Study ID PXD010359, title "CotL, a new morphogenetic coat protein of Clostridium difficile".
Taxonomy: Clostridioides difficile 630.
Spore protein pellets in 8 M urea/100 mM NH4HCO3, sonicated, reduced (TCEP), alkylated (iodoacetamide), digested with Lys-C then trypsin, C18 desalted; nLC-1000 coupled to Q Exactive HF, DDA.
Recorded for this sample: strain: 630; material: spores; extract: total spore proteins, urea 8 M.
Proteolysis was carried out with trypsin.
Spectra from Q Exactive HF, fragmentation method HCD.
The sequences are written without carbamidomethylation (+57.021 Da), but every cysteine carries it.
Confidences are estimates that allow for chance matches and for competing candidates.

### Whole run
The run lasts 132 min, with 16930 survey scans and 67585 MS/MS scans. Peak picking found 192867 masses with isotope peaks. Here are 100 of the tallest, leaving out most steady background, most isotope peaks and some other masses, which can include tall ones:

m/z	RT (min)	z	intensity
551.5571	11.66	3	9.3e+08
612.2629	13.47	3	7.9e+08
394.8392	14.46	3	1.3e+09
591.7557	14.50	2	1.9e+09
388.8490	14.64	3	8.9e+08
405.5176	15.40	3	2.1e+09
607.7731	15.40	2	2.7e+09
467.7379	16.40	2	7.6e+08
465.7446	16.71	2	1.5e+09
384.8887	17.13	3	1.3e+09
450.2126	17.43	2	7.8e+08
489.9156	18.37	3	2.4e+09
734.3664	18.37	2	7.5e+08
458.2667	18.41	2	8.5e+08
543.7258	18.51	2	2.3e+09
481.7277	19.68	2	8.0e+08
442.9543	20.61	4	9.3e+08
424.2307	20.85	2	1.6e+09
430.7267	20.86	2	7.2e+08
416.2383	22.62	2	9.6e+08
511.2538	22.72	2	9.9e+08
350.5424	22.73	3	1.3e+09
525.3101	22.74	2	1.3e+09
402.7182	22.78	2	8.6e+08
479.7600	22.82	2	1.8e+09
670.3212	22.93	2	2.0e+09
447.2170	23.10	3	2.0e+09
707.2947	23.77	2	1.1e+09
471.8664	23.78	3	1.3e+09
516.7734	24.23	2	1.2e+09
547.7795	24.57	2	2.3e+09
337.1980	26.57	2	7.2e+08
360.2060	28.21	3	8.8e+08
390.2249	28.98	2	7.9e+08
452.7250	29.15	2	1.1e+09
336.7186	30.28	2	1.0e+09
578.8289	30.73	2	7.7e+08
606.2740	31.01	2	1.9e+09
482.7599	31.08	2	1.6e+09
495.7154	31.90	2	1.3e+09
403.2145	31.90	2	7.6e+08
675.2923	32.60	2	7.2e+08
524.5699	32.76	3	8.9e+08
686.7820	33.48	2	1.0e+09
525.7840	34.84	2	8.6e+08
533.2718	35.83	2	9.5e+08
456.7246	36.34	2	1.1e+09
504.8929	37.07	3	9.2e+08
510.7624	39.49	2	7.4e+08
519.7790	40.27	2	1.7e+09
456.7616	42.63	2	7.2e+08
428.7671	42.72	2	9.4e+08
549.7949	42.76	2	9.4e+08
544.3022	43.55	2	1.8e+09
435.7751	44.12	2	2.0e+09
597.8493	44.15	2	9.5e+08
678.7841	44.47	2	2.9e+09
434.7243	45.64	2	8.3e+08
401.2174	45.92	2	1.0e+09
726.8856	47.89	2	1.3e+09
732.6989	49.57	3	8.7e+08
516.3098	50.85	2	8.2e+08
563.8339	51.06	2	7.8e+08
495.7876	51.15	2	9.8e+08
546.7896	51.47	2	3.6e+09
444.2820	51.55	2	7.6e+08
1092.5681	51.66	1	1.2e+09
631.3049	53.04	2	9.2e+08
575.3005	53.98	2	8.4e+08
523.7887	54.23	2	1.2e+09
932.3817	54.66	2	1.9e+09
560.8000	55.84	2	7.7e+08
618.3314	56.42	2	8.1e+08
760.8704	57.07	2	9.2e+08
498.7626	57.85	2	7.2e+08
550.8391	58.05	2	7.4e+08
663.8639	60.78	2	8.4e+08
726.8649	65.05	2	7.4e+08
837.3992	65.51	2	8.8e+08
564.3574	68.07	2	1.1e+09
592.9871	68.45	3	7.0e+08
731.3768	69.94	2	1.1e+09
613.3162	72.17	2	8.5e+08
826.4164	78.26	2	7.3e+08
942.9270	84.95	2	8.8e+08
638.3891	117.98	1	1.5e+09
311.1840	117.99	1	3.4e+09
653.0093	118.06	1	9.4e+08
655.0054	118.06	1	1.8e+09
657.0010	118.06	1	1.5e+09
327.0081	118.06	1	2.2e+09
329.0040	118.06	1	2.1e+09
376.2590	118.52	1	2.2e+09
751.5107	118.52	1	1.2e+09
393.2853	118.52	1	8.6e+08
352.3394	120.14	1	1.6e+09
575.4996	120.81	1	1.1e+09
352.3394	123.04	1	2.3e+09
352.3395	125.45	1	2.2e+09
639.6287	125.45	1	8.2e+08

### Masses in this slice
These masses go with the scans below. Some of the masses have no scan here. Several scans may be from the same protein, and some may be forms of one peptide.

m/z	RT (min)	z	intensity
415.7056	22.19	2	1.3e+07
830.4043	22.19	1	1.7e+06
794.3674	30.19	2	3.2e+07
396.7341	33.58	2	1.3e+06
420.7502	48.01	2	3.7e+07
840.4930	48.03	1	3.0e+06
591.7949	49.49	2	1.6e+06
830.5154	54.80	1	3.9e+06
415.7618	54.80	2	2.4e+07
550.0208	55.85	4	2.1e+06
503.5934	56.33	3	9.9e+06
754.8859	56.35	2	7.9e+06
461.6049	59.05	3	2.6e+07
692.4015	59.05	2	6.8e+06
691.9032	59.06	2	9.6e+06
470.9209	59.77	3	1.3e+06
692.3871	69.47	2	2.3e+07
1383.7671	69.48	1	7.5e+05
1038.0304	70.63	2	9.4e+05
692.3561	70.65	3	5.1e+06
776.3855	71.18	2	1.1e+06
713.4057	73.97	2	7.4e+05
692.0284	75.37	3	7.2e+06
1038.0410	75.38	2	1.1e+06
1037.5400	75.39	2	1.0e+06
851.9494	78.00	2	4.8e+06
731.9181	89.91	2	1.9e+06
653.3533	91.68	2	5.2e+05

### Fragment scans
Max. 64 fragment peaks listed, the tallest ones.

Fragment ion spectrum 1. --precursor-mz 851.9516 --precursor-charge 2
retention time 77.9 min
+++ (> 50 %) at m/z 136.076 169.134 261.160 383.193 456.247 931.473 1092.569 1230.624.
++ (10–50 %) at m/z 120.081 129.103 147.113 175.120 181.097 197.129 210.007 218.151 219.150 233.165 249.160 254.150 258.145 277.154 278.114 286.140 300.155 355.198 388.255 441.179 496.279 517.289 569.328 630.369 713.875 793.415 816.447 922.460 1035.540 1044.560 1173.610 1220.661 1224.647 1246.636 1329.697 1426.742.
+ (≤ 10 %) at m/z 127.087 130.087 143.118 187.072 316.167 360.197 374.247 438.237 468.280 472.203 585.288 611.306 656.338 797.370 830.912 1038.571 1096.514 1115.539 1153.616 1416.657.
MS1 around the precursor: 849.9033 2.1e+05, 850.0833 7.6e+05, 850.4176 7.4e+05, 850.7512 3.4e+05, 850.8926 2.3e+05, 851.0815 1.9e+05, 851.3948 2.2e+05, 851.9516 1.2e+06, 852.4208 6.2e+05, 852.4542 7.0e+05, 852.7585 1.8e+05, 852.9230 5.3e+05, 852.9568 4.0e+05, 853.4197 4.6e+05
Sequences that fit:
1) YIPVGEIN[+0.9840]GEIEGLAK [very strong]
Assignments:
m/z 931.473: y9
m/z 1230.624: y12
m/z 136.076: immonium Y
m/z 383.193: int PVGE
m/z 249.160: a2
m/z 713.875: y14^2+
m/z 1044.560: y10
m/z 816.447: y8
m/z 1426.742: y14
m/z 388.255: y4
m/z 254.150: int PVG
m/z 496.279: int PVGEI
m/z 129.103: y1-H2O
m/z 277.154: b2
m/z 218.151: y2
m/z 300.155: int GEI
m/z 147.113: y1
m/z 1329.697: y13
m/z 1173.610: y11
m/z 286.140: int VGE
m/z 611.306: int PVGEIN[+0.9840]
m/z 656.338: y13-H2O^2+
m/z 130.087: y1-NH3

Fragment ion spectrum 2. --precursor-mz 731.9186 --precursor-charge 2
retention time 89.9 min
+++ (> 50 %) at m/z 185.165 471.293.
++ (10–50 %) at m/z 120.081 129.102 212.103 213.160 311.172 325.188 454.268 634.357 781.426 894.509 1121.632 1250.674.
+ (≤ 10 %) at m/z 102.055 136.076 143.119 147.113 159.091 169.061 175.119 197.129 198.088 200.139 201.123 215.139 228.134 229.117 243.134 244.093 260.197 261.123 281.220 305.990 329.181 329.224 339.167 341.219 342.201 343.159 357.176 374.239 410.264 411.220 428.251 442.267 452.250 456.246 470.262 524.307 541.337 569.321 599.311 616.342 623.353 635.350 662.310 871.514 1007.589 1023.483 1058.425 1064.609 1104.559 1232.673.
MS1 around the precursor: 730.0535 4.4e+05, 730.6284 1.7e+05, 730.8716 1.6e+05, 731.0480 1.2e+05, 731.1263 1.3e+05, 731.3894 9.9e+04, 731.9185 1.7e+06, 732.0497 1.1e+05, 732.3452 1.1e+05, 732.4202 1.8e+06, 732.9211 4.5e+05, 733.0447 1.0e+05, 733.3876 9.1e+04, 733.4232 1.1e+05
Sequences that fit:
1) VLEGGILFYPNLK [very strong]
Assignments:
m/z 471.293: y4
m/z 185.165: a2
m/z 894.509: y7
m/z 634.357: y5
m/z 213.160: b2
m/z 781.426: y6
m/z 1121.632: y10
m/z 1250.674: y11
m/z 212.103: int PN
m/z 325.188: int PNL
m/z 454.268: y4-NH3
m/z 129.102: y1-H2O
m/z 120.081: immonium F
m/z 243.134: int LE
m/z 456.246: b5
m/z 260.197: y2
m/z 357.176: int LEGG
m/z 215.139: int LE-CO
m/z 228.134: int NL
m/z 1064.609: y9
m/z 136.076: immonium Y
m/z 374.239: y3
m/z 244.093: int EGG
m/z 341.219: int GGIL
m/z 428.251: a5
m/z 147.113: y1
m/z 541.337: a6
m/z 1007.589: y8
m/z 102.055: immonium E
m/z 569.321: b6
m/z 200.139: int NL-CO
m/z 342.201: b3
m/z 261.123: int YP
m/z 1232.673: y11-H2O

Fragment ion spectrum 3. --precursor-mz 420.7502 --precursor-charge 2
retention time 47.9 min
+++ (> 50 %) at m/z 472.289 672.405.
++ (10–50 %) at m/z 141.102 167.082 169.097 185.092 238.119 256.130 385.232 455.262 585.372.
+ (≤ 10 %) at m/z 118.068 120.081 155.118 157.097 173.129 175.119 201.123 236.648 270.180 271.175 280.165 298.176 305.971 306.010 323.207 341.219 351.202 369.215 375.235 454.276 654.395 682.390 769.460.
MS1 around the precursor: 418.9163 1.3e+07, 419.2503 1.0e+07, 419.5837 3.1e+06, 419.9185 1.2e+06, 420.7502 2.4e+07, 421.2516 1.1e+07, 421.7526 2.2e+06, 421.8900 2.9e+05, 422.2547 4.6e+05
Sequences that fit:
1) APSIPSLR [very strong]
Assignments:
m/z 472.289: y4
m/z 672.405: y6
m/z 141.102: a2
m/z 185.092: int PS
m/z 238.119: b3-H2O
m/z 585.372: y5
m/z 169.097: b2
m/z 256.130: b3
m/z 385.232: y7^2+
m/z 455.262: y4-NH3
m/z 167.082: int PS-H2O
m/z 236.648: y4^2+
m/z 175.119: y1
m/z 280.165: int PSI-H2O
m/z 173.129: int SI-CO
m/z 769.460: y7
m/z 341.219: a4
m/z 298.176: int PSI
m/z 157.097: int PS-CO
m/z 654.395: y6-H2O
m/z 351.202: b4-H2O
m/z 375.235: y3
m/z 454.276: y4-H2O
m/z 271.175: y2-NH3
m/z 369.215: b4
m/z 201.123: int SI

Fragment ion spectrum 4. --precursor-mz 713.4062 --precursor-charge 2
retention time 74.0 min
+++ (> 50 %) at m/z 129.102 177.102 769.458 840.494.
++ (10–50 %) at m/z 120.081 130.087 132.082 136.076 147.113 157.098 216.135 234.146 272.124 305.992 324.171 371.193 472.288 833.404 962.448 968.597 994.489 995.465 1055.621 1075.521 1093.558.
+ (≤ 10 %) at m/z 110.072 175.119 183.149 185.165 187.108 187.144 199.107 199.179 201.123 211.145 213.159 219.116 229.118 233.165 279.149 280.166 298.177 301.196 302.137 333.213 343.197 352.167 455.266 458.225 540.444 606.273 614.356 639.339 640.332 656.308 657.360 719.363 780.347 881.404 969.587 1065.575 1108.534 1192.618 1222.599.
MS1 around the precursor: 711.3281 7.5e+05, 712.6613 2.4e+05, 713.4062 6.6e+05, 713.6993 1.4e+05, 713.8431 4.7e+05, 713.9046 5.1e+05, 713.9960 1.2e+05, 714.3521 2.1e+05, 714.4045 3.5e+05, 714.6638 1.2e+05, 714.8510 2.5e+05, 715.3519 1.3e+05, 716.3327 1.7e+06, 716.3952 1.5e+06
Compared with scan 3, this peptide measures about 585.31 Da heavier. The peaks in common include scan 3's y1, y4 and y7.
Sequences that fit:
1) [+43.0058]-LDVSKAPSIPSLR [strong]
Assignments:
m/z 769.458: y7
m/z 840.494: y8
m/z 129.102: a1
m/z 272.124: b2
m/z 1055.621: y10
m/z 216.135: int SK
m/z 968.597: y9
m/z 371.193: b3
m/z 472.288: y4
m/z 157.098: b1
m/z 657.360: b6
m/z 187.108: int VS
m/z 640.332: b6-NH3
m/z 343.197: a3
m/z 458.225: b4
m/z 298.177: int PSI
m/z 183.149: int IP-CO
m/z 175.119: y1
m/z 201.123: int SI
m/z 280.166: int PSI-H2O
m/z 302.137: int DVS
m/z 211.145: int IP
m/z 455.266: y4-NH3

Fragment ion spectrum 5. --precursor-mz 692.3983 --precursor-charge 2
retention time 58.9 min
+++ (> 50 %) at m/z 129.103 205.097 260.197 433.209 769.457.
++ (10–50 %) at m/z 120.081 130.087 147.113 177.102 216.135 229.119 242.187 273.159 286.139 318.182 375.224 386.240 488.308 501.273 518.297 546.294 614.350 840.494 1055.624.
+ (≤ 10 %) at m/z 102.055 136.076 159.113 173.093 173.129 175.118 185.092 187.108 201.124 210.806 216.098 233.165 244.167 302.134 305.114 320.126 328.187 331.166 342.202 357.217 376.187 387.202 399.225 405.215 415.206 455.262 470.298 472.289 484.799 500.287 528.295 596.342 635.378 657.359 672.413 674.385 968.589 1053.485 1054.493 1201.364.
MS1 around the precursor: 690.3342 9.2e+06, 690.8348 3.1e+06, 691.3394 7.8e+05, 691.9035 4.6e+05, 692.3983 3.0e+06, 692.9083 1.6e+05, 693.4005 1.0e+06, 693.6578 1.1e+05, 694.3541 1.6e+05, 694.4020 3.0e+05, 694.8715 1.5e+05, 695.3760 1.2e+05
Sequences that fit:
1) LDVSKAPSIPSLR as its M+1 isotope [strong]
Assignments:
m/z 769.457: y7
m/z 840.494: y8
m/z 229.119: b2
m/z 614.350: b6
m/z 386.240: int VSKA
m/z 1055.624: y10
m/z 472.289: y4
m/z 968.589: y9
m/z 201.124: a2
m/z 596.342: b6-H2O
m/z 328.187: b3
m/z 455.262: y4-NH3
m/z 175.118: y1
m/z 302.134: int DVS
m/z 484.799: y9^2+
m/z 672.413: y6

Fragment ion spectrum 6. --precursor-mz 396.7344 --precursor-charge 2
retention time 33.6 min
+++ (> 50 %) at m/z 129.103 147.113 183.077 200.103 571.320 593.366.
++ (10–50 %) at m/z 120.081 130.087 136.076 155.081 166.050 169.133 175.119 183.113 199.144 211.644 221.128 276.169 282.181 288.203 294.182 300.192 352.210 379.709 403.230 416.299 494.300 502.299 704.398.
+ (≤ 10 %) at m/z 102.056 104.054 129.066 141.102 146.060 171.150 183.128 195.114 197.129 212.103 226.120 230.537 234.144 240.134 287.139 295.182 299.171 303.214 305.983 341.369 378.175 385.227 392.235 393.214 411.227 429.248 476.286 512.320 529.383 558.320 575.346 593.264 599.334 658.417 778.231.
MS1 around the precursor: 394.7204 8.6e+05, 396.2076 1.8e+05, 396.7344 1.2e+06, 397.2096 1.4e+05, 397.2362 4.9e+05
Sequences that fit:
1) AQVVTFK [very weak]
Assignments:
m/z 593.366: y5
m/z 129.103: y1-H2O
m/z 200.103: b2
m/z 183.077: b2-NH3
m/z 147.113: y1
m/z 294.182: y2
m/z 494.300: y4
m/z 704.398: y6-NH3
m/z 130.087: y1-NH3
m/z 120.081: immonium F
m/z 352.210: y6-H2O^2+
m/z 282.181: int VVT-H2O
m/z 199.144: int VV
m/z 300.192: int VVT
m/z 276.169: y2-H2O
m/z 299.171: b3
m/z 171.150: int VV-CO
m/z 476.286: y4-H2O

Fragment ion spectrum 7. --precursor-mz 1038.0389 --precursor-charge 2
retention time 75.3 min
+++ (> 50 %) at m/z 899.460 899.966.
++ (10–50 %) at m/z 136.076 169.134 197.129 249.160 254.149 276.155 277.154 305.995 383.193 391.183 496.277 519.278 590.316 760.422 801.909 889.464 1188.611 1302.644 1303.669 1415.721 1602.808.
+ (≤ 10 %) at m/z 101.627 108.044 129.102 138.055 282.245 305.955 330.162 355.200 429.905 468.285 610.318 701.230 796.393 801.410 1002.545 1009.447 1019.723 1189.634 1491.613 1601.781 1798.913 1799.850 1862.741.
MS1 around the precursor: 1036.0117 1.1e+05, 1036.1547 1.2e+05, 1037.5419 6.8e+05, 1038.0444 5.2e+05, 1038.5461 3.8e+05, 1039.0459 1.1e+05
Sequences that fit:
1) YIPVGEINGEIEGLAKDEK as its M+1 isotope [very strong]
Assignments:
m/z 899.966: b17^2+
m/z 899.460: y17^2+
m/z 249.160: a2
m/z 383.193: int PVGE
m/z 169.134: int PV-CO
m/z 136.076: immonium Y
m/z 197.129: int PV
m/z 1302.644: y12
m/z 590.316: y5
m/z 760.422: y7
m/z 1188.611: y11
m/z 391.183: y3
m/z 277.154: b2
m/z 1415.721: y13
m/z 276.155: y2
m/z 889.464: y8
m/z 496.277: int PVGEI
m/z 801.909: y15^2+ iso1
m/z 254.149: int PVG
m/z 519.278: y4
m/z 129.102: y1-H2O
m/z 1002.545: y9
m/z 1601.781: y15
m/z 801.410: y15^2+
m/z 1798.913: b17
m/z 610.318: int PVGEIN

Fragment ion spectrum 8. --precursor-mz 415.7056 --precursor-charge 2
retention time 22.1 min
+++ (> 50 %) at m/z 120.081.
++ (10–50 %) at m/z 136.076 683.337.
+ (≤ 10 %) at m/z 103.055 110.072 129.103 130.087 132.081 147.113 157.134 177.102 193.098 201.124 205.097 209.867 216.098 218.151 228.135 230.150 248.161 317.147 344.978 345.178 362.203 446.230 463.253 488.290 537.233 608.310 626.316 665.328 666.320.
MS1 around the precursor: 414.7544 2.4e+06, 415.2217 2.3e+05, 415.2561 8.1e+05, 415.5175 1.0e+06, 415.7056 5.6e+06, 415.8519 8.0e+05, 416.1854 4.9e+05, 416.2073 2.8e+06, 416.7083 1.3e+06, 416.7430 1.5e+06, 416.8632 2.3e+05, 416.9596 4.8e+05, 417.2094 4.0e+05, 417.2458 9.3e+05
Sequences that fit:
1) FGYTNTK [very strong]
Assignments:
m/z 120.081: immonium F
m/z 683.337: y6
m/z 136.076: immonium Y
m/z 626.316: y5
m/z 463.253: y4
m/z 177.102: a2
m/z 129.103: y1-H2O
m/z 248.161: y2
m/z 362.203: y3
m/z 205.097: b2
m/z 147.113: y1
m/z 665.328: y6-H2O
m/z 130.087: y1-NH3
m/z 216.098: int TN
m/z 345.178: y3-NH3
m/z 446.230: y4-NH3
m/z 608.310: y5-H2O
m/z 230.150: y2-H2O
m/z 317.147: int TNT

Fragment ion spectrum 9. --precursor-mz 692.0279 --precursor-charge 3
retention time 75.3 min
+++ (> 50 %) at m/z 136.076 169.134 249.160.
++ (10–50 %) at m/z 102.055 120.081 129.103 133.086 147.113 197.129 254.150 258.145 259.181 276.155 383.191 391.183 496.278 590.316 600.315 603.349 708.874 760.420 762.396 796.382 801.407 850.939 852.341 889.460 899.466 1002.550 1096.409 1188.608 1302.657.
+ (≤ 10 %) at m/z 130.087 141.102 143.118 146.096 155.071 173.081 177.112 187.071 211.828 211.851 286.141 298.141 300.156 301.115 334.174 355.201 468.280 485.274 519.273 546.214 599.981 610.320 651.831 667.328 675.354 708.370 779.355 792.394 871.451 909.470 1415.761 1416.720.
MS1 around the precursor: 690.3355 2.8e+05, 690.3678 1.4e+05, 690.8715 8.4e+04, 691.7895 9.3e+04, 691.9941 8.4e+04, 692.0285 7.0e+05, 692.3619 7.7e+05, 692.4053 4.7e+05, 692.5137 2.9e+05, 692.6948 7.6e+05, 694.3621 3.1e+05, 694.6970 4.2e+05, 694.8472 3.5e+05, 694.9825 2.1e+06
Against scan 1, the neutral mass is about 371.17 Da heavier. Recurring here: scan 1's y1. Shifted by that mass, divided by the ion's charge: scan 1's y9 to 1302.657 (y12 here), y14^2+ to 899.466 (y17^2+ here).
Sequences that fit:
1) YIPVGEINGEIEGLAKDEK [very strong]
Assignments:
m/z 136.076: immonium Y
m/z 249.160: a2
m/z 169.134: int PV-CO
m/z 760.420: y7
m/z 801.407: y15^2+
m/z 383.191: int PVGE
m/z 889.460: y8
m/z 197.129: int PV
m/z 899.466: y17^2+
m/z 129.103: y1-H2O
m/z 258.145: y2-H2O
m/z 590.316: y5
m/z 276.155: y2
m/z 1302.657: y12
m/z 1002.550: y9
m/z 1188.608: y11
m/z 147.113: y1
m/z 391.183: y3
m/z 600.315: y17^3+ iso1
m/z 102.055: immonium E
m/z 496.278: int PVGEI
m/z 850.939: y16^2+
m/z 254.150: int PVG
m/z 187.071: int GE
m/z 599.981: y17^3+
m/z 130.087: y1-NH3
m/z 300.156: int GEI
m/z 286.141: int VGE
m/z 610.320: int PVGEIN
m/z 519.273: y4
m/z 651.831: y12^2+
m/z 871.451: y8-H2O
m/z 792.394: y15-H2O^2+
m/z 708.370: y13^2+
m/z 301.115: int NGE

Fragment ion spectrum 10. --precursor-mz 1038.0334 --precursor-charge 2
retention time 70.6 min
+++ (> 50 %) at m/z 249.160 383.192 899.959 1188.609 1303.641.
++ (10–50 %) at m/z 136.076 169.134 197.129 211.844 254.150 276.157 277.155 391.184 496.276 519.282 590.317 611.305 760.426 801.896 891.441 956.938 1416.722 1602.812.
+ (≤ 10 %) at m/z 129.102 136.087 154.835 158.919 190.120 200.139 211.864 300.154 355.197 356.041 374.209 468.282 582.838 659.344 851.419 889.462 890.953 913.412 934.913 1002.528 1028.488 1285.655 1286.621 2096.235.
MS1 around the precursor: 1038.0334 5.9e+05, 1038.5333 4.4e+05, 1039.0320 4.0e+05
Relative to scan 9, the neutral mass is about 0.99 Da heavier. Recurring here: that scan's y2, y3, y4, y5, y7, y8 and y11. Moved by the same mass, divided by the ion's charge: scan 9's y12 to 1303.641, y15^2+ to 801.896, y16^2+ to 851.419, y17^2+ to 899.959.
Sequences that fit:
1) YIPVGEIN[+0.9840]GEIEGLAKDEK [very strong]
Assignments:
m/z 899.959: y17^2+
m/z 1303.641: y12
m/z 383.192: int PVGE
m/z 1188.609: y11
m/z 249.160: a2
m/z 136.076: immonium Y
m/z 169.134: int PV-CO
m/z 760.426: y7
m/z 197.129: int PV
m/z 611.305: int PVGEIN[+0.9840]
m/z 1416.722: y13
m/z 254.150: int PVG
m/z 496.276: int PVGEI
m/z 590.317: y5
m/z 801.896: y15^2+
m/z 891.441: b17-H2O^2+
m/z 391.184: y3
m/z 1602.812: y15
m/z 277.155: b2
m/z 276.157: y2
m/z 519.282: y4
m/z 129.102: y1-H2O
m/z 889.462: y8
m/z 200.139: int AK
m/z 890.953: y17-H2O^2+
m/z 659.344: b6
m/z 300.154: int GEI
m/z 1286.621: y12-NH3
m/z 374.209: b3
m/z 851.419: y16^2+

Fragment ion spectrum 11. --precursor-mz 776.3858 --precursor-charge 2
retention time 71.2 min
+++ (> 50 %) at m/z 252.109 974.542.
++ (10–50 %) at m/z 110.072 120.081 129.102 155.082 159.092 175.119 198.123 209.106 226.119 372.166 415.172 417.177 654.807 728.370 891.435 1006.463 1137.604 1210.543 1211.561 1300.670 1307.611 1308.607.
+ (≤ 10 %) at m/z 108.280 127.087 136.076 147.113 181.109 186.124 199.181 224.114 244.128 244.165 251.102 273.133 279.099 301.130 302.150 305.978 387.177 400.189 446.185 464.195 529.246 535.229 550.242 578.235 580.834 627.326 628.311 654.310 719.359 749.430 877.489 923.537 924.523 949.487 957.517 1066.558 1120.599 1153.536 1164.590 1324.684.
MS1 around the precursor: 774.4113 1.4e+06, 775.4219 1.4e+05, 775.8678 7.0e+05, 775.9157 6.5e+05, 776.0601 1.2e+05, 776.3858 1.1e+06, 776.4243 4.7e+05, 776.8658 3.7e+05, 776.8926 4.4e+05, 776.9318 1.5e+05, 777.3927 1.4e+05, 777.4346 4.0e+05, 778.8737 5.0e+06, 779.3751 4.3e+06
Sequences that fit:
1) [+43.0058]-AHYYPGASNFIIR [strong]
Assignments:
m/z 974.542: y9
m/z 252.109: b2
m/z 110.072: immonium H
m/z 1137.604: y10
m/z 415.172: b3
m/z 1300.670: y11
m/z 226.119: int PGA
m/z 155.082: int PG
m/z 175.119: y1
m/z 120.081: immonium F
m/z 136.076: immonium Y
m/z 387.177: a3
m/z 877.489: y8
m/z 578.235: b4
m/z 224.114: a2
m/z 301.130: int HY
m/z 957.517: y9-NH3
m/z 273.133: int HY-CO
m/z 550.242: a4
m/z 127.087: int PG-CO
m/z 464.195: int HYY
m/z 749.430: y6

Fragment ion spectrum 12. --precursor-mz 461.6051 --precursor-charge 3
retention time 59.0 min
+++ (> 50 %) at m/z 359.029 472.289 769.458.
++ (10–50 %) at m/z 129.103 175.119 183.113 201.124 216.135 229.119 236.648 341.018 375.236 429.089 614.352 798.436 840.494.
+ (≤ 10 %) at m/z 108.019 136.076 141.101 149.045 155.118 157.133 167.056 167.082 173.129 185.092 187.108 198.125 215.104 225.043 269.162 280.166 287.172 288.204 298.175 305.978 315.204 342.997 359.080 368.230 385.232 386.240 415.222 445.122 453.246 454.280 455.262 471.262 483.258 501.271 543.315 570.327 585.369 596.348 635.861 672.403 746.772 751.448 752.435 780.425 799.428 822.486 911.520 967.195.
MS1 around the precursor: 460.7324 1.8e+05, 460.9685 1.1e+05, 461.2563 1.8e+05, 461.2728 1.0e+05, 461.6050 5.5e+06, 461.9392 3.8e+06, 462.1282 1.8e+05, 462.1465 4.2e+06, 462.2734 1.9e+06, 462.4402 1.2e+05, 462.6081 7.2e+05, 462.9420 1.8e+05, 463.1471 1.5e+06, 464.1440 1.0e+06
Compared with scan 4, the neutral mass is about 43.00 Da lighter. The peaks in common include scan 4's y1, y4, y7 and y8. Shifted by that mass: scan 4's b2 to 229.119, b4 to 415.222, b6 to 614.352.
Sequences that fit:
1) LDVSKAPSIPSLR [very strong]
Assignments:
m/z 472.289: y4
m/z 769.458: y7
m/z 236.648: y4^2+
m/z 840.494: y8
m/z 375.236: y3
m/z 216.135: int SK
m/z 175.119: y1
m/z 229.119: b2
m/z 201.124: a2
m/z 798.436: b8
m/z 614.352: b6
m/z 455.262: y4-NH3
m/z 780.425: b8-H2O
m/z 672.403: y6
m/z 386.240: int VSKA
m/z 187.108: int VS
m/z 315.204: int VSK
m/z 454.280: y4-H2O
m/z 185.092: int PS
m/z 385.232: y7^2+
m/z 269.162: int SKA-H2O
m/z 288.204: y2
m/z 287.172: int SKA
m/z 298.175: int PSI
m/z 822.486: y8-H2O
m/z 751.448: y7-H2O
m/z 280.166: int PSI-H2O
m/z 752.435: y7-NH3
m/z 585.369: y5
m/z 543.315: b5
m/z 167.082: int PS-H2O
m/z 198.125: int SK-H2O
m/z 415.222: b4
m/z 215.104: int DV
m/z 911.520: b9

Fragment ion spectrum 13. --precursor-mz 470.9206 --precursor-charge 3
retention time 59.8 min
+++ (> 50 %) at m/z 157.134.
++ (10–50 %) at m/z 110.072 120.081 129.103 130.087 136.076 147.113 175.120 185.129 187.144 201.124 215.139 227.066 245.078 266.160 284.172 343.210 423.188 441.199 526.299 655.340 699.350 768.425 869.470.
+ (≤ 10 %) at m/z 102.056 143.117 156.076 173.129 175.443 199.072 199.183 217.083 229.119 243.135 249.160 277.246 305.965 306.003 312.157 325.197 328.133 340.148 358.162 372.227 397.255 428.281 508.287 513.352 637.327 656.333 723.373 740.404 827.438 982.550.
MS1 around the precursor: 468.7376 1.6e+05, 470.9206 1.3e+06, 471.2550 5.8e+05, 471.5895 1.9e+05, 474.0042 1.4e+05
Sequences that fit:
1) AIEDLTLEELHK [very strong]
Assignments:
m/z 157.134: a2
m/z 768.425: y6
m/z 869.470: y7
m/z 245.078: int ED
m/z 655.340: y5
m/z 284.172: y2
m/z 201.124: int DL-CO
m/z 215.139: int LT
m/z 129.103: y1-H2O
m/z 110.072: immonium H
m/z 227.066: int ED-H2O
m/z 187.144: int LT-CO
m/z 147.113: y1
m/z 130.087: y1-NH3
m/z 266.160: y2-H2O
m/z 526.299: y4
m/z 185.129: b2
m/z 637.327: y5-H2O
m/z 358.162: int IED
m/z 243.135: int IE
m/z 102.056: immonium E
m/z 217.083: int ED-CO
m/z 397.255: y3
m/z 982.550: y8
m/z 340.148: int IED-H2O
m/z 229.119: int DL
m/z 508.287: y4-H2O

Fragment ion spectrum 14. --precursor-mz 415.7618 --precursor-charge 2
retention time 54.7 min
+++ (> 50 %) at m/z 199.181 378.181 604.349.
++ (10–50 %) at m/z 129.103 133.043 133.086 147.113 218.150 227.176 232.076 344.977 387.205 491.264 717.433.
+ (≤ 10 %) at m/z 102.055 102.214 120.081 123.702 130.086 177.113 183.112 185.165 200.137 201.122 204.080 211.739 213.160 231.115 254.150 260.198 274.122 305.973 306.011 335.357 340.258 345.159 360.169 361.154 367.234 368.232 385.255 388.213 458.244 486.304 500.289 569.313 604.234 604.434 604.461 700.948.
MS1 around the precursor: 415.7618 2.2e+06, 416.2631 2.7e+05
Sequences that fit:
1) ILLICAK [very strong]
Assignments:
m/z 199.181: a2
m/z 604.349: y5
m/z 378.181: y3
m/z 717.433: y6
m/z 227.176: b2
m/z 491.264: y4
m/z 218.150: y2
m/z 387.205: int LIC
m/z 147.113: y1
m/z 129.103: y1-H2O
m/z 133.043: immonium C(cam)
m/z 232.076: int CA
m/z 345.159: int ICA
m/z 274.122: int IC
m/z 204.080: int CA-CO
m/z 201.122: y2-NH3
m/z 130.086: y1-NH3
m/z 361.154: y3-NH3
m/z 458.244: int LICA
m/z 360.169: y3-H2O
m/z 340.258: b3
m/z 200.137: y2-H2O
m/z 500.289: int LLIC

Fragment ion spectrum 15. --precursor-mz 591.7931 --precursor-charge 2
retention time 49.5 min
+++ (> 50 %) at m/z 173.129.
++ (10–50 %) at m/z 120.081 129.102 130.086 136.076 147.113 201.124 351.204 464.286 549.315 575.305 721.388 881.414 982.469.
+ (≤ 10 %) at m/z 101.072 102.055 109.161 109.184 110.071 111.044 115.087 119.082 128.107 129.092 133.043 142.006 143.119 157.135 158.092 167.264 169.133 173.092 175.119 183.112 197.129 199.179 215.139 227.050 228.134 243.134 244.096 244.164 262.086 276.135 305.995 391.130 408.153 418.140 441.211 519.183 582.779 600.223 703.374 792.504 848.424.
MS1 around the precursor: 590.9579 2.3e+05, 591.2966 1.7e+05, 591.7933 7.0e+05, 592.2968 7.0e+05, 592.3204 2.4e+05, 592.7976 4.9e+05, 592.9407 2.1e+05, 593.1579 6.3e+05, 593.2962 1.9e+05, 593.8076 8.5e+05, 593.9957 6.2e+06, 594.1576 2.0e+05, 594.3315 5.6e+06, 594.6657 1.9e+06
Sequences that fit:
1) SITCEQLGFK [strong]
Assignments:
m/z 173.129: a2
m/z 982.469: y8
m/z 129.102: y1-H2O
m/z 201.124: b2
m/z 721.388: y6
m/z 147.113: y1
m/z 881.414: y7
m/z 120.081: immonium F
m/z 464.286: y4
m/z 351.204: y3
m/z 130.086: y1-NH3
m/z 262.086: int TC
m/z 215.139: int IT
m/z 418.140: int CEQ
m/z 703.374: y6-H2O
m/z 197.129: int IT-H2O
m/z 101.072: immonium Q
m/z 102.055: immonium E
m/z 391.130: int TCE
m/z 133.043: immonium C(cam)
m/z 441.211: y7^2+
m/z 183.112: b2-H2O

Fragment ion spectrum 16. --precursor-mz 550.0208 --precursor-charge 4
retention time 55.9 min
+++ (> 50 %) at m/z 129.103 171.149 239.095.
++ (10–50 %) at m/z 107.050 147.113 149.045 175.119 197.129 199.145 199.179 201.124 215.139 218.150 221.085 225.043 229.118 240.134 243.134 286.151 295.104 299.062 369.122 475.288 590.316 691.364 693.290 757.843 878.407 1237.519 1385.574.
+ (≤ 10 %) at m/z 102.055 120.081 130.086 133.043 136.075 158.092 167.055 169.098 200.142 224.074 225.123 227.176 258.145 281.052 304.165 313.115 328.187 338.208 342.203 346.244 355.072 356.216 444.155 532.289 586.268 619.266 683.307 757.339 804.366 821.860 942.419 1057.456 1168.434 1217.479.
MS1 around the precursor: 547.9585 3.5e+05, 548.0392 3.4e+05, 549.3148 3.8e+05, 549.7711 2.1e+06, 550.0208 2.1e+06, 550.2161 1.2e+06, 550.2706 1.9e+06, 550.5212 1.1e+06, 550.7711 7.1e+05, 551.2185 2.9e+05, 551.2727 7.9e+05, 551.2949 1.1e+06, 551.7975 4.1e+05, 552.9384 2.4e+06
Sequences that fit: no confident match

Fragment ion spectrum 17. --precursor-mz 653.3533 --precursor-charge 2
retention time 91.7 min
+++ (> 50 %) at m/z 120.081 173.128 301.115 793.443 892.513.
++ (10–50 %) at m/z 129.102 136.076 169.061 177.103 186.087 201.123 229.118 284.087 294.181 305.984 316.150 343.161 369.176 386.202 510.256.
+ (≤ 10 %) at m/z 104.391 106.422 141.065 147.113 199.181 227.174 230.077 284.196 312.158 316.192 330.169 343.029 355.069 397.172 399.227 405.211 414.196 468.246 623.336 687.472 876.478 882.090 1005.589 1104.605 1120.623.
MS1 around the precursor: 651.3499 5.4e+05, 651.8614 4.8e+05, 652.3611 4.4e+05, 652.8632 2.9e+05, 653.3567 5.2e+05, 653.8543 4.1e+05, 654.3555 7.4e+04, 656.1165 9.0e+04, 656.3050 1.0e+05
Sequences that fit:
1) ANDLVGLISEFK [very strong]
Assignments:
m/z 301.115: b3
m/z 793.443: y7
m/z 173.128: int IS-CO
m/z 892.513: y8
m/z 120.081: immonium F
m/z 129.102: y1-H2O
m/z 201.123: int IS
m/z 510.256: y4
m/z 294.181: y2
m/z 186.087: b2
m/z 343.161: int NDL
m/z 229.118: int DL
m/z 169.061: b2-NH3
m/z 386.202: a4
m/z 284.087: b3-NH3
m/z 623.336: y5
m/z 147.113: y1
m/z 230.077: int ND
m/z 284.196: int GLI
m/z 199.181: int LI-CO
m/z 414.196: b4
m/z 397.172: b4-NH3
m/z 1005.589: y9
m/z 227.174: int LI
m/z 1120.623: y10
m/z 405.211: y3-H2O

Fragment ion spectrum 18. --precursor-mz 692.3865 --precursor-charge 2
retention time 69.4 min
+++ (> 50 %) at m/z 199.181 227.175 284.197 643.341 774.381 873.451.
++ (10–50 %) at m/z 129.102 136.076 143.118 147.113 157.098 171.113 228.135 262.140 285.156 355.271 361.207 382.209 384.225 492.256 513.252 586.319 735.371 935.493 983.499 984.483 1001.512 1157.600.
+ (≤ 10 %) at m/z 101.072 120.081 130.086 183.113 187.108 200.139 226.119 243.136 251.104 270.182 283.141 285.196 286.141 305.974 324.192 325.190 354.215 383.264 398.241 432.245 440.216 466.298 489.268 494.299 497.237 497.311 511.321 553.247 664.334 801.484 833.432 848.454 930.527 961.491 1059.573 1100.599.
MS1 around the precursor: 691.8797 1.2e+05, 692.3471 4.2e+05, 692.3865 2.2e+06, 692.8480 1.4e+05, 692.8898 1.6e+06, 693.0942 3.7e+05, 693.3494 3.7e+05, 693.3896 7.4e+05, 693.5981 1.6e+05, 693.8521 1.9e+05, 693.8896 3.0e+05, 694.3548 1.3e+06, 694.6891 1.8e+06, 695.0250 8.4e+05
Sequences that fit:
1) LLGVQVMGPGAVDK [very strong]
Assignments:
m/z 199.181: a2
m/z 774.381: y8
m/z 643.341: y7
m/z 284.197: b3
m/z 873.451: y9
m/z 227.175: b2
m/z 1157.600: y12
m/z 586.319: y6
m/z 129.102: y1-H2O
m/z 984.483: y10-NH3
m/z 1001.512: y10
m/z 285.156: int GVQ
m/z 355.271: a4
m/z 143.118: int LG-CO
m/z 228.135: int VQ
m/z 262.140: y2
m/z 361.207: y3
m/z 147.113: y1
m/z 171.113: int LG
m/z 935.493: b10-NH3
m/z 983.499: y10-H2O
m/z 157.098: int GV
m/z 492.256: y10-H2O^2+
m/z 384.225: int GVQV
m/z 489.268: y5
m/z 440.216: int PGAVD
m/z 130.086: y1-NH3
m/z 101.072: immonium Q
m/z 383.264: b4
m/z 286.141: int AVD
m/z 200.139: int VQ-CO
m/z 398.241: int LGVQ
m/z 270.182: int LGV
m/z 283.141: int GPGA
m/z 494.299: b5-NH3
m/z 226.119: int PGA
m/z 432.245: y4
m/z 511.321: b5

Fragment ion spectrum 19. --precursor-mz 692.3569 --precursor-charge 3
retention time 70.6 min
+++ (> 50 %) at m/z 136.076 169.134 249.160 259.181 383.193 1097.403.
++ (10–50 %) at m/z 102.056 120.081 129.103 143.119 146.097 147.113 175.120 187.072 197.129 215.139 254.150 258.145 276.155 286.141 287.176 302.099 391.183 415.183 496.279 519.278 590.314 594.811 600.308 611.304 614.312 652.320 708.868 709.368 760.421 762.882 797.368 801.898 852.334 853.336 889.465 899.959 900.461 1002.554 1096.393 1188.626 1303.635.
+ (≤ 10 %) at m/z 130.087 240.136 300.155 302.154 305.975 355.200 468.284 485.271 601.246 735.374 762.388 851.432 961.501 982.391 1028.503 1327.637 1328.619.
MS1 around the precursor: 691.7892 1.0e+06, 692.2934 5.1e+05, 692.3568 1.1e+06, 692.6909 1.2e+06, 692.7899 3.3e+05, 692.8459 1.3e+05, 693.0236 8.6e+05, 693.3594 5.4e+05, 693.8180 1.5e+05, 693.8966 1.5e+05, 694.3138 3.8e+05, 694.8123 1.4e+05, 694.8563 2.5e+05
Same neutral mass as scan 10, in a different charge state and at about the same time. Shared peaks include that scan's y5, y7, y8, y11, y12, y15^2+, y16^2+ and y17^2+.
Sequences that fit:
1) YIPVGEIN[+0.9840]GEIEGLAKDEK [very strong]
Assignments:
m/z 136.076: immonium Y
m/z 249.160: a2
m/z 169.134: int PV-CO
m/z 383.193: int PVGE
m/z 197.129: int PV
m/z 129.103: y1-H2O
m/z 760.421: y7
m/z 1303.635: y12
m/z 258.145: y2-H2O
m/z 276.155: y2
m/z 801.898: y15^2+
m/z 889.465: y8
m/z 900.461: b17^2+
m/z 652.320: y12^2+
m/z 709.368: y13^2+ iso1
m/z 147.113: y1
m/z 590.314: y5
m/z 1188.626: y11
m/z 708.868: y13^2+
m/z 496.279: int PVGEI
m/z 102.056: immonium E
m/z 391.183: y3
m/z 286.141: int VGE
m/z 611.304: int PVGEIN[+0.9840]
m/z 1002.554: y9
m/z 302.099: int N[+0.9840]GE
m/z 594.811: y11^2+
m/z 899.959: y17^2+
m/z 519.278: y4
m/z 254.150: int PVG
m/z 187.072: int GE
m/z 415.183: int GEIN[+0.9840]
m/z 600.308: y17^3+
m/z 130.087: y1-NH3
m/z 300.155: int GEI
m/z 851.432: y16^2+

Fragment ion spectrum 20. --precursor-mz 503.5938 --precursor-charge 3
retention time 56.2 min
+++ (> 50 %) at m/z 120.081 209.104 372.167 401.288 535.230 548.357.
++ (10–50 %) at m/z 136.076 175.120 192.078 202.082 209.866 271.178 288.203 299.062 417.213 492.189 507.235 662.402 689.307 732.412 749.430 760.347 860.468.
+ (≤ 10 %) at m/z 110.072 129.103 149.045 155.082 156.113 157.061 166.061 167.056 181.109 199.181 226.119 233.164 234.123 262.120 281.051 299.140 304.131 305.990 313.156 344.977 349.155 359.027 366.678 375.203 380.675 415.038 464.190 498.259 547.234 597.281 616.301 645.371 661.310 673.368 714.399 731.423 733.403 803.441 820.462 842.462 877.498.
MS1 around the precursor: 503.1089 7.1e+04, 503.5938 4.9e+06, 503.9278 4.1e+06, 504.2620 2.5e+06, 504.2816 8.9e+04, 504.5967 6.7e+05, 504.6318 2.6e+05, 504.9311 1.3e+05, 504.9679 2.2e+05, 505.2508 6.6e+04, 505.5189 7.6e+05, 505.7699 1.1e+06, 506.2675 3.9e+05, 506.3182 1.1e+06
Compared with scan 11, this peptide measures about 43.00 Da lighter. Recurring here: scan 11's y1, y6 and y8. Moved by the same mass: scan 11's b3 to 372.167, b4 to 535.230.
Sequences that fit:
1) AHYYPGASNFIIR [very strong]
Assignments:
m/z 372.167: b3
m/z 401.288: y3
m/z 548.357: y4
m/z 209.104: b2
m/z 120.081: immonium F
m/z 535.230: b4
m/z 288.203: y2
m/z 175.120: y1
m/z 689.307: b6
m/z 662.402: y5
m/z 749.430: y6
m/z 136.076: immonium Y
m/z 732.412: y6-NH3
m/z 202.082: int SN
m/z 507.235: a4
m/z 860.468: y8-NH3
m/z 271.178: y2-NH3
m/z 760.347: b7
m/z 110.072: immonium H
m/z 877.498: y8
m/z 645.371: y5-NH3
m/z 155.082: int PG
m/z 803.441: y7-NH3
m/z 181.109: a2
m/z 820.462: y7
m/z 661.310: a6
m/z 464.190: int HYY
m/z 731.423: y6-H2O
m/z 375.203: int NFI
m/z 226.119: int PGA
m/z 234.123: int NF-CO
m/z 380.675: b7^2+
m/z 262.120: int NF

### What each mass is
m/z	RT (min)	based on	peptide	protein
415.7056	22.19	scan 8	FGYTNTK	Coenzyme A disulfide reductase (CoA-disulfide reductase) (CoADR) (Q187A7)
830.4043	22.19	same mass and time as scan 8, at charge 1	FGYTNTK	Coenzyme A disulfide reductase (CoA-disulfide reductase) (CoADR) (Q187A7)
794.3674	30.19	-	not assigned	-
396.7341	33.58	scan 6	AQVVTFK (only a guess)	argH, if the peptide is right
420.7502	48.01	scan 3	APSIPSLR	Coenzyme A disulfide reductase (CoA-disulfide reductase) (CoADR) (Q187A7)
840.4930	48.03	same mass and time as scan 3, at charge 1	APSIPSLR	Coenzyme A disulfide reductase (CoA-disulfide reductase) (CoADR) (Q187A7)
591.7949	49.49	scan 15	SITCEQLGFK	argH
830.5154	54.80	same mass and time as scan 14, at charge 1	ILLICAK	Coenzyme A disulfide reductase (CoA-disulfide reductase) (CoADR) (Q187A7)
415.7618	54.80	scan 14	ILLICAK	Coenzyme A disulfide reductase (CoA-disulfide reductase) (CoADR) (Q187A7)
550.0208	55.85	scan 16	not assigned	-
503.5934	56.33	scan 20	AHYYPGASNFIIR	Coenzyme A disulfide reductase (CoA-disulfide reductase) (CoADR) (Q187A7)
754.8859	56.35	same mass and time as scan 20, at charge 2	AHYYPGASNFIIR	Coenzyme A disulfide reductase (CoA-disulfide reductase) (CoADR) (Q187A7)
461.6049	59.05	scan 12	LDVSKAPSIPSLR	Coenzyme A disulfide reductase (CoA-disulfide reductase) (CoADR) (Q187A7)
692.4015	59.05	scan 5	LDVSKAPSIPSLR as its M+1 isotope	Coenzyme A disulfide reductase (CoA-disulfide reductase) (CoADR) (Q187A7)
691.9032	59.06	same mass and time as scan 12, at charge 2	LDVSKAPSIPSLR	Coenzyme A disulfide reductase (CoA-disulfide reductase) (CoADR) (Q187A7)
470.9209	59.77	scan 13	AIEDLTLEELHK	argH
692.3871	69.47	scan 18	LLGVQVMGPGAVDK	Coenzyme A disulfide reductase (CoA-disulfide reductase) (CoADR) (Q187A7)
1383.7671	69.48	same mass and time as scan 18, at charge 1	LLGVQVMGPGAVDK	Coenzyme A disulfide reductase (CoA-disulfide reductase) (CoADR) (Q187A7)
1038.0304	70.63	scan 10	YIPVGEIN[+0.9840]GEIEGLAKDEK	Coenzyme A disulfide reductase (CoA-disulfide reductase) (CoADR) (Q187A7)
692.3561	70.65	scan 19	YIPVGEIN[+0.9840]GEIEGLAKDEK	Coenzyme A disulfide reductase (CoA-disulfide reductase) (CoADR) (Q187A7)
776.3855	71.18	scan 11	[+43.0058]-AHYYPGASNFIIR	Coenzyme A disulfide reductase (CoA-disulfide reductase) (CoADR) (Q187A7)
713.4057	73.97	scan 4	[+43.0058]-LDVSKAPSIPSLR	Coenzyme A disulfide reductase (CoA-disulfide reductase) (CoADR) (Q187A7)
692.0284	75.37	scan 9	YIPVGEINGEIEGLAKDEK	Coenzyme A disulfide reductase (CoA-disulfide reductase) (CoADR) (Q187A7)
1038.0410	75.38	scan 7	YIPVGEINGEIEGLAKDEK as its M+1 isotope	Coenzyme A disulfide reductase (CoA-disulfide reductase) (CoADR) (Q187A7)
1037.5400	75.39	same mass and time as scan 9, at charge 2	YIPVGEINGEIEGLAKDEK	Coenzyme A disulfide reductase (CoA-disulfide reductase) (CoADR) (Q187A7)
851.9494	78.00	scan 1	YIPVGEIN[+0.9840]GEIEGLAK	Coenzyme A disulfide reductase (CoA-disulfide reductase) (CoADR) (Q187A7)
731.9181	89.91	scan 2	VLEGGILFYPNLK	Coenzyme A disulfide reductase (CoA-disulfide reductase) (CoADR) (Q187A7)
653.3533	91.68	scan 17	ANDLVGLISEFK	argH

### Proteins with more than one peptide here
- Scans 1, 2, 3, 4, 5, 7, 8, 9, 10, 11, 12, 14, 18, 19 and 20: 9 peptides of Coenzyme A disulfide reductase (CoA-disulfide reductase) (CoADR) (CD630_17970, Q187A7). These scans cover residues 365-377, 387-400, 468-506 and 520-539 of its 543 residues.
- Scans 13, 15 and 17: 3 peptides of Argininosuccinate lyase (argH, Q182I5). These scans cover residues 124-135, 208-217 and 399-410 of its 438 residues. Scan 6 may belong here too.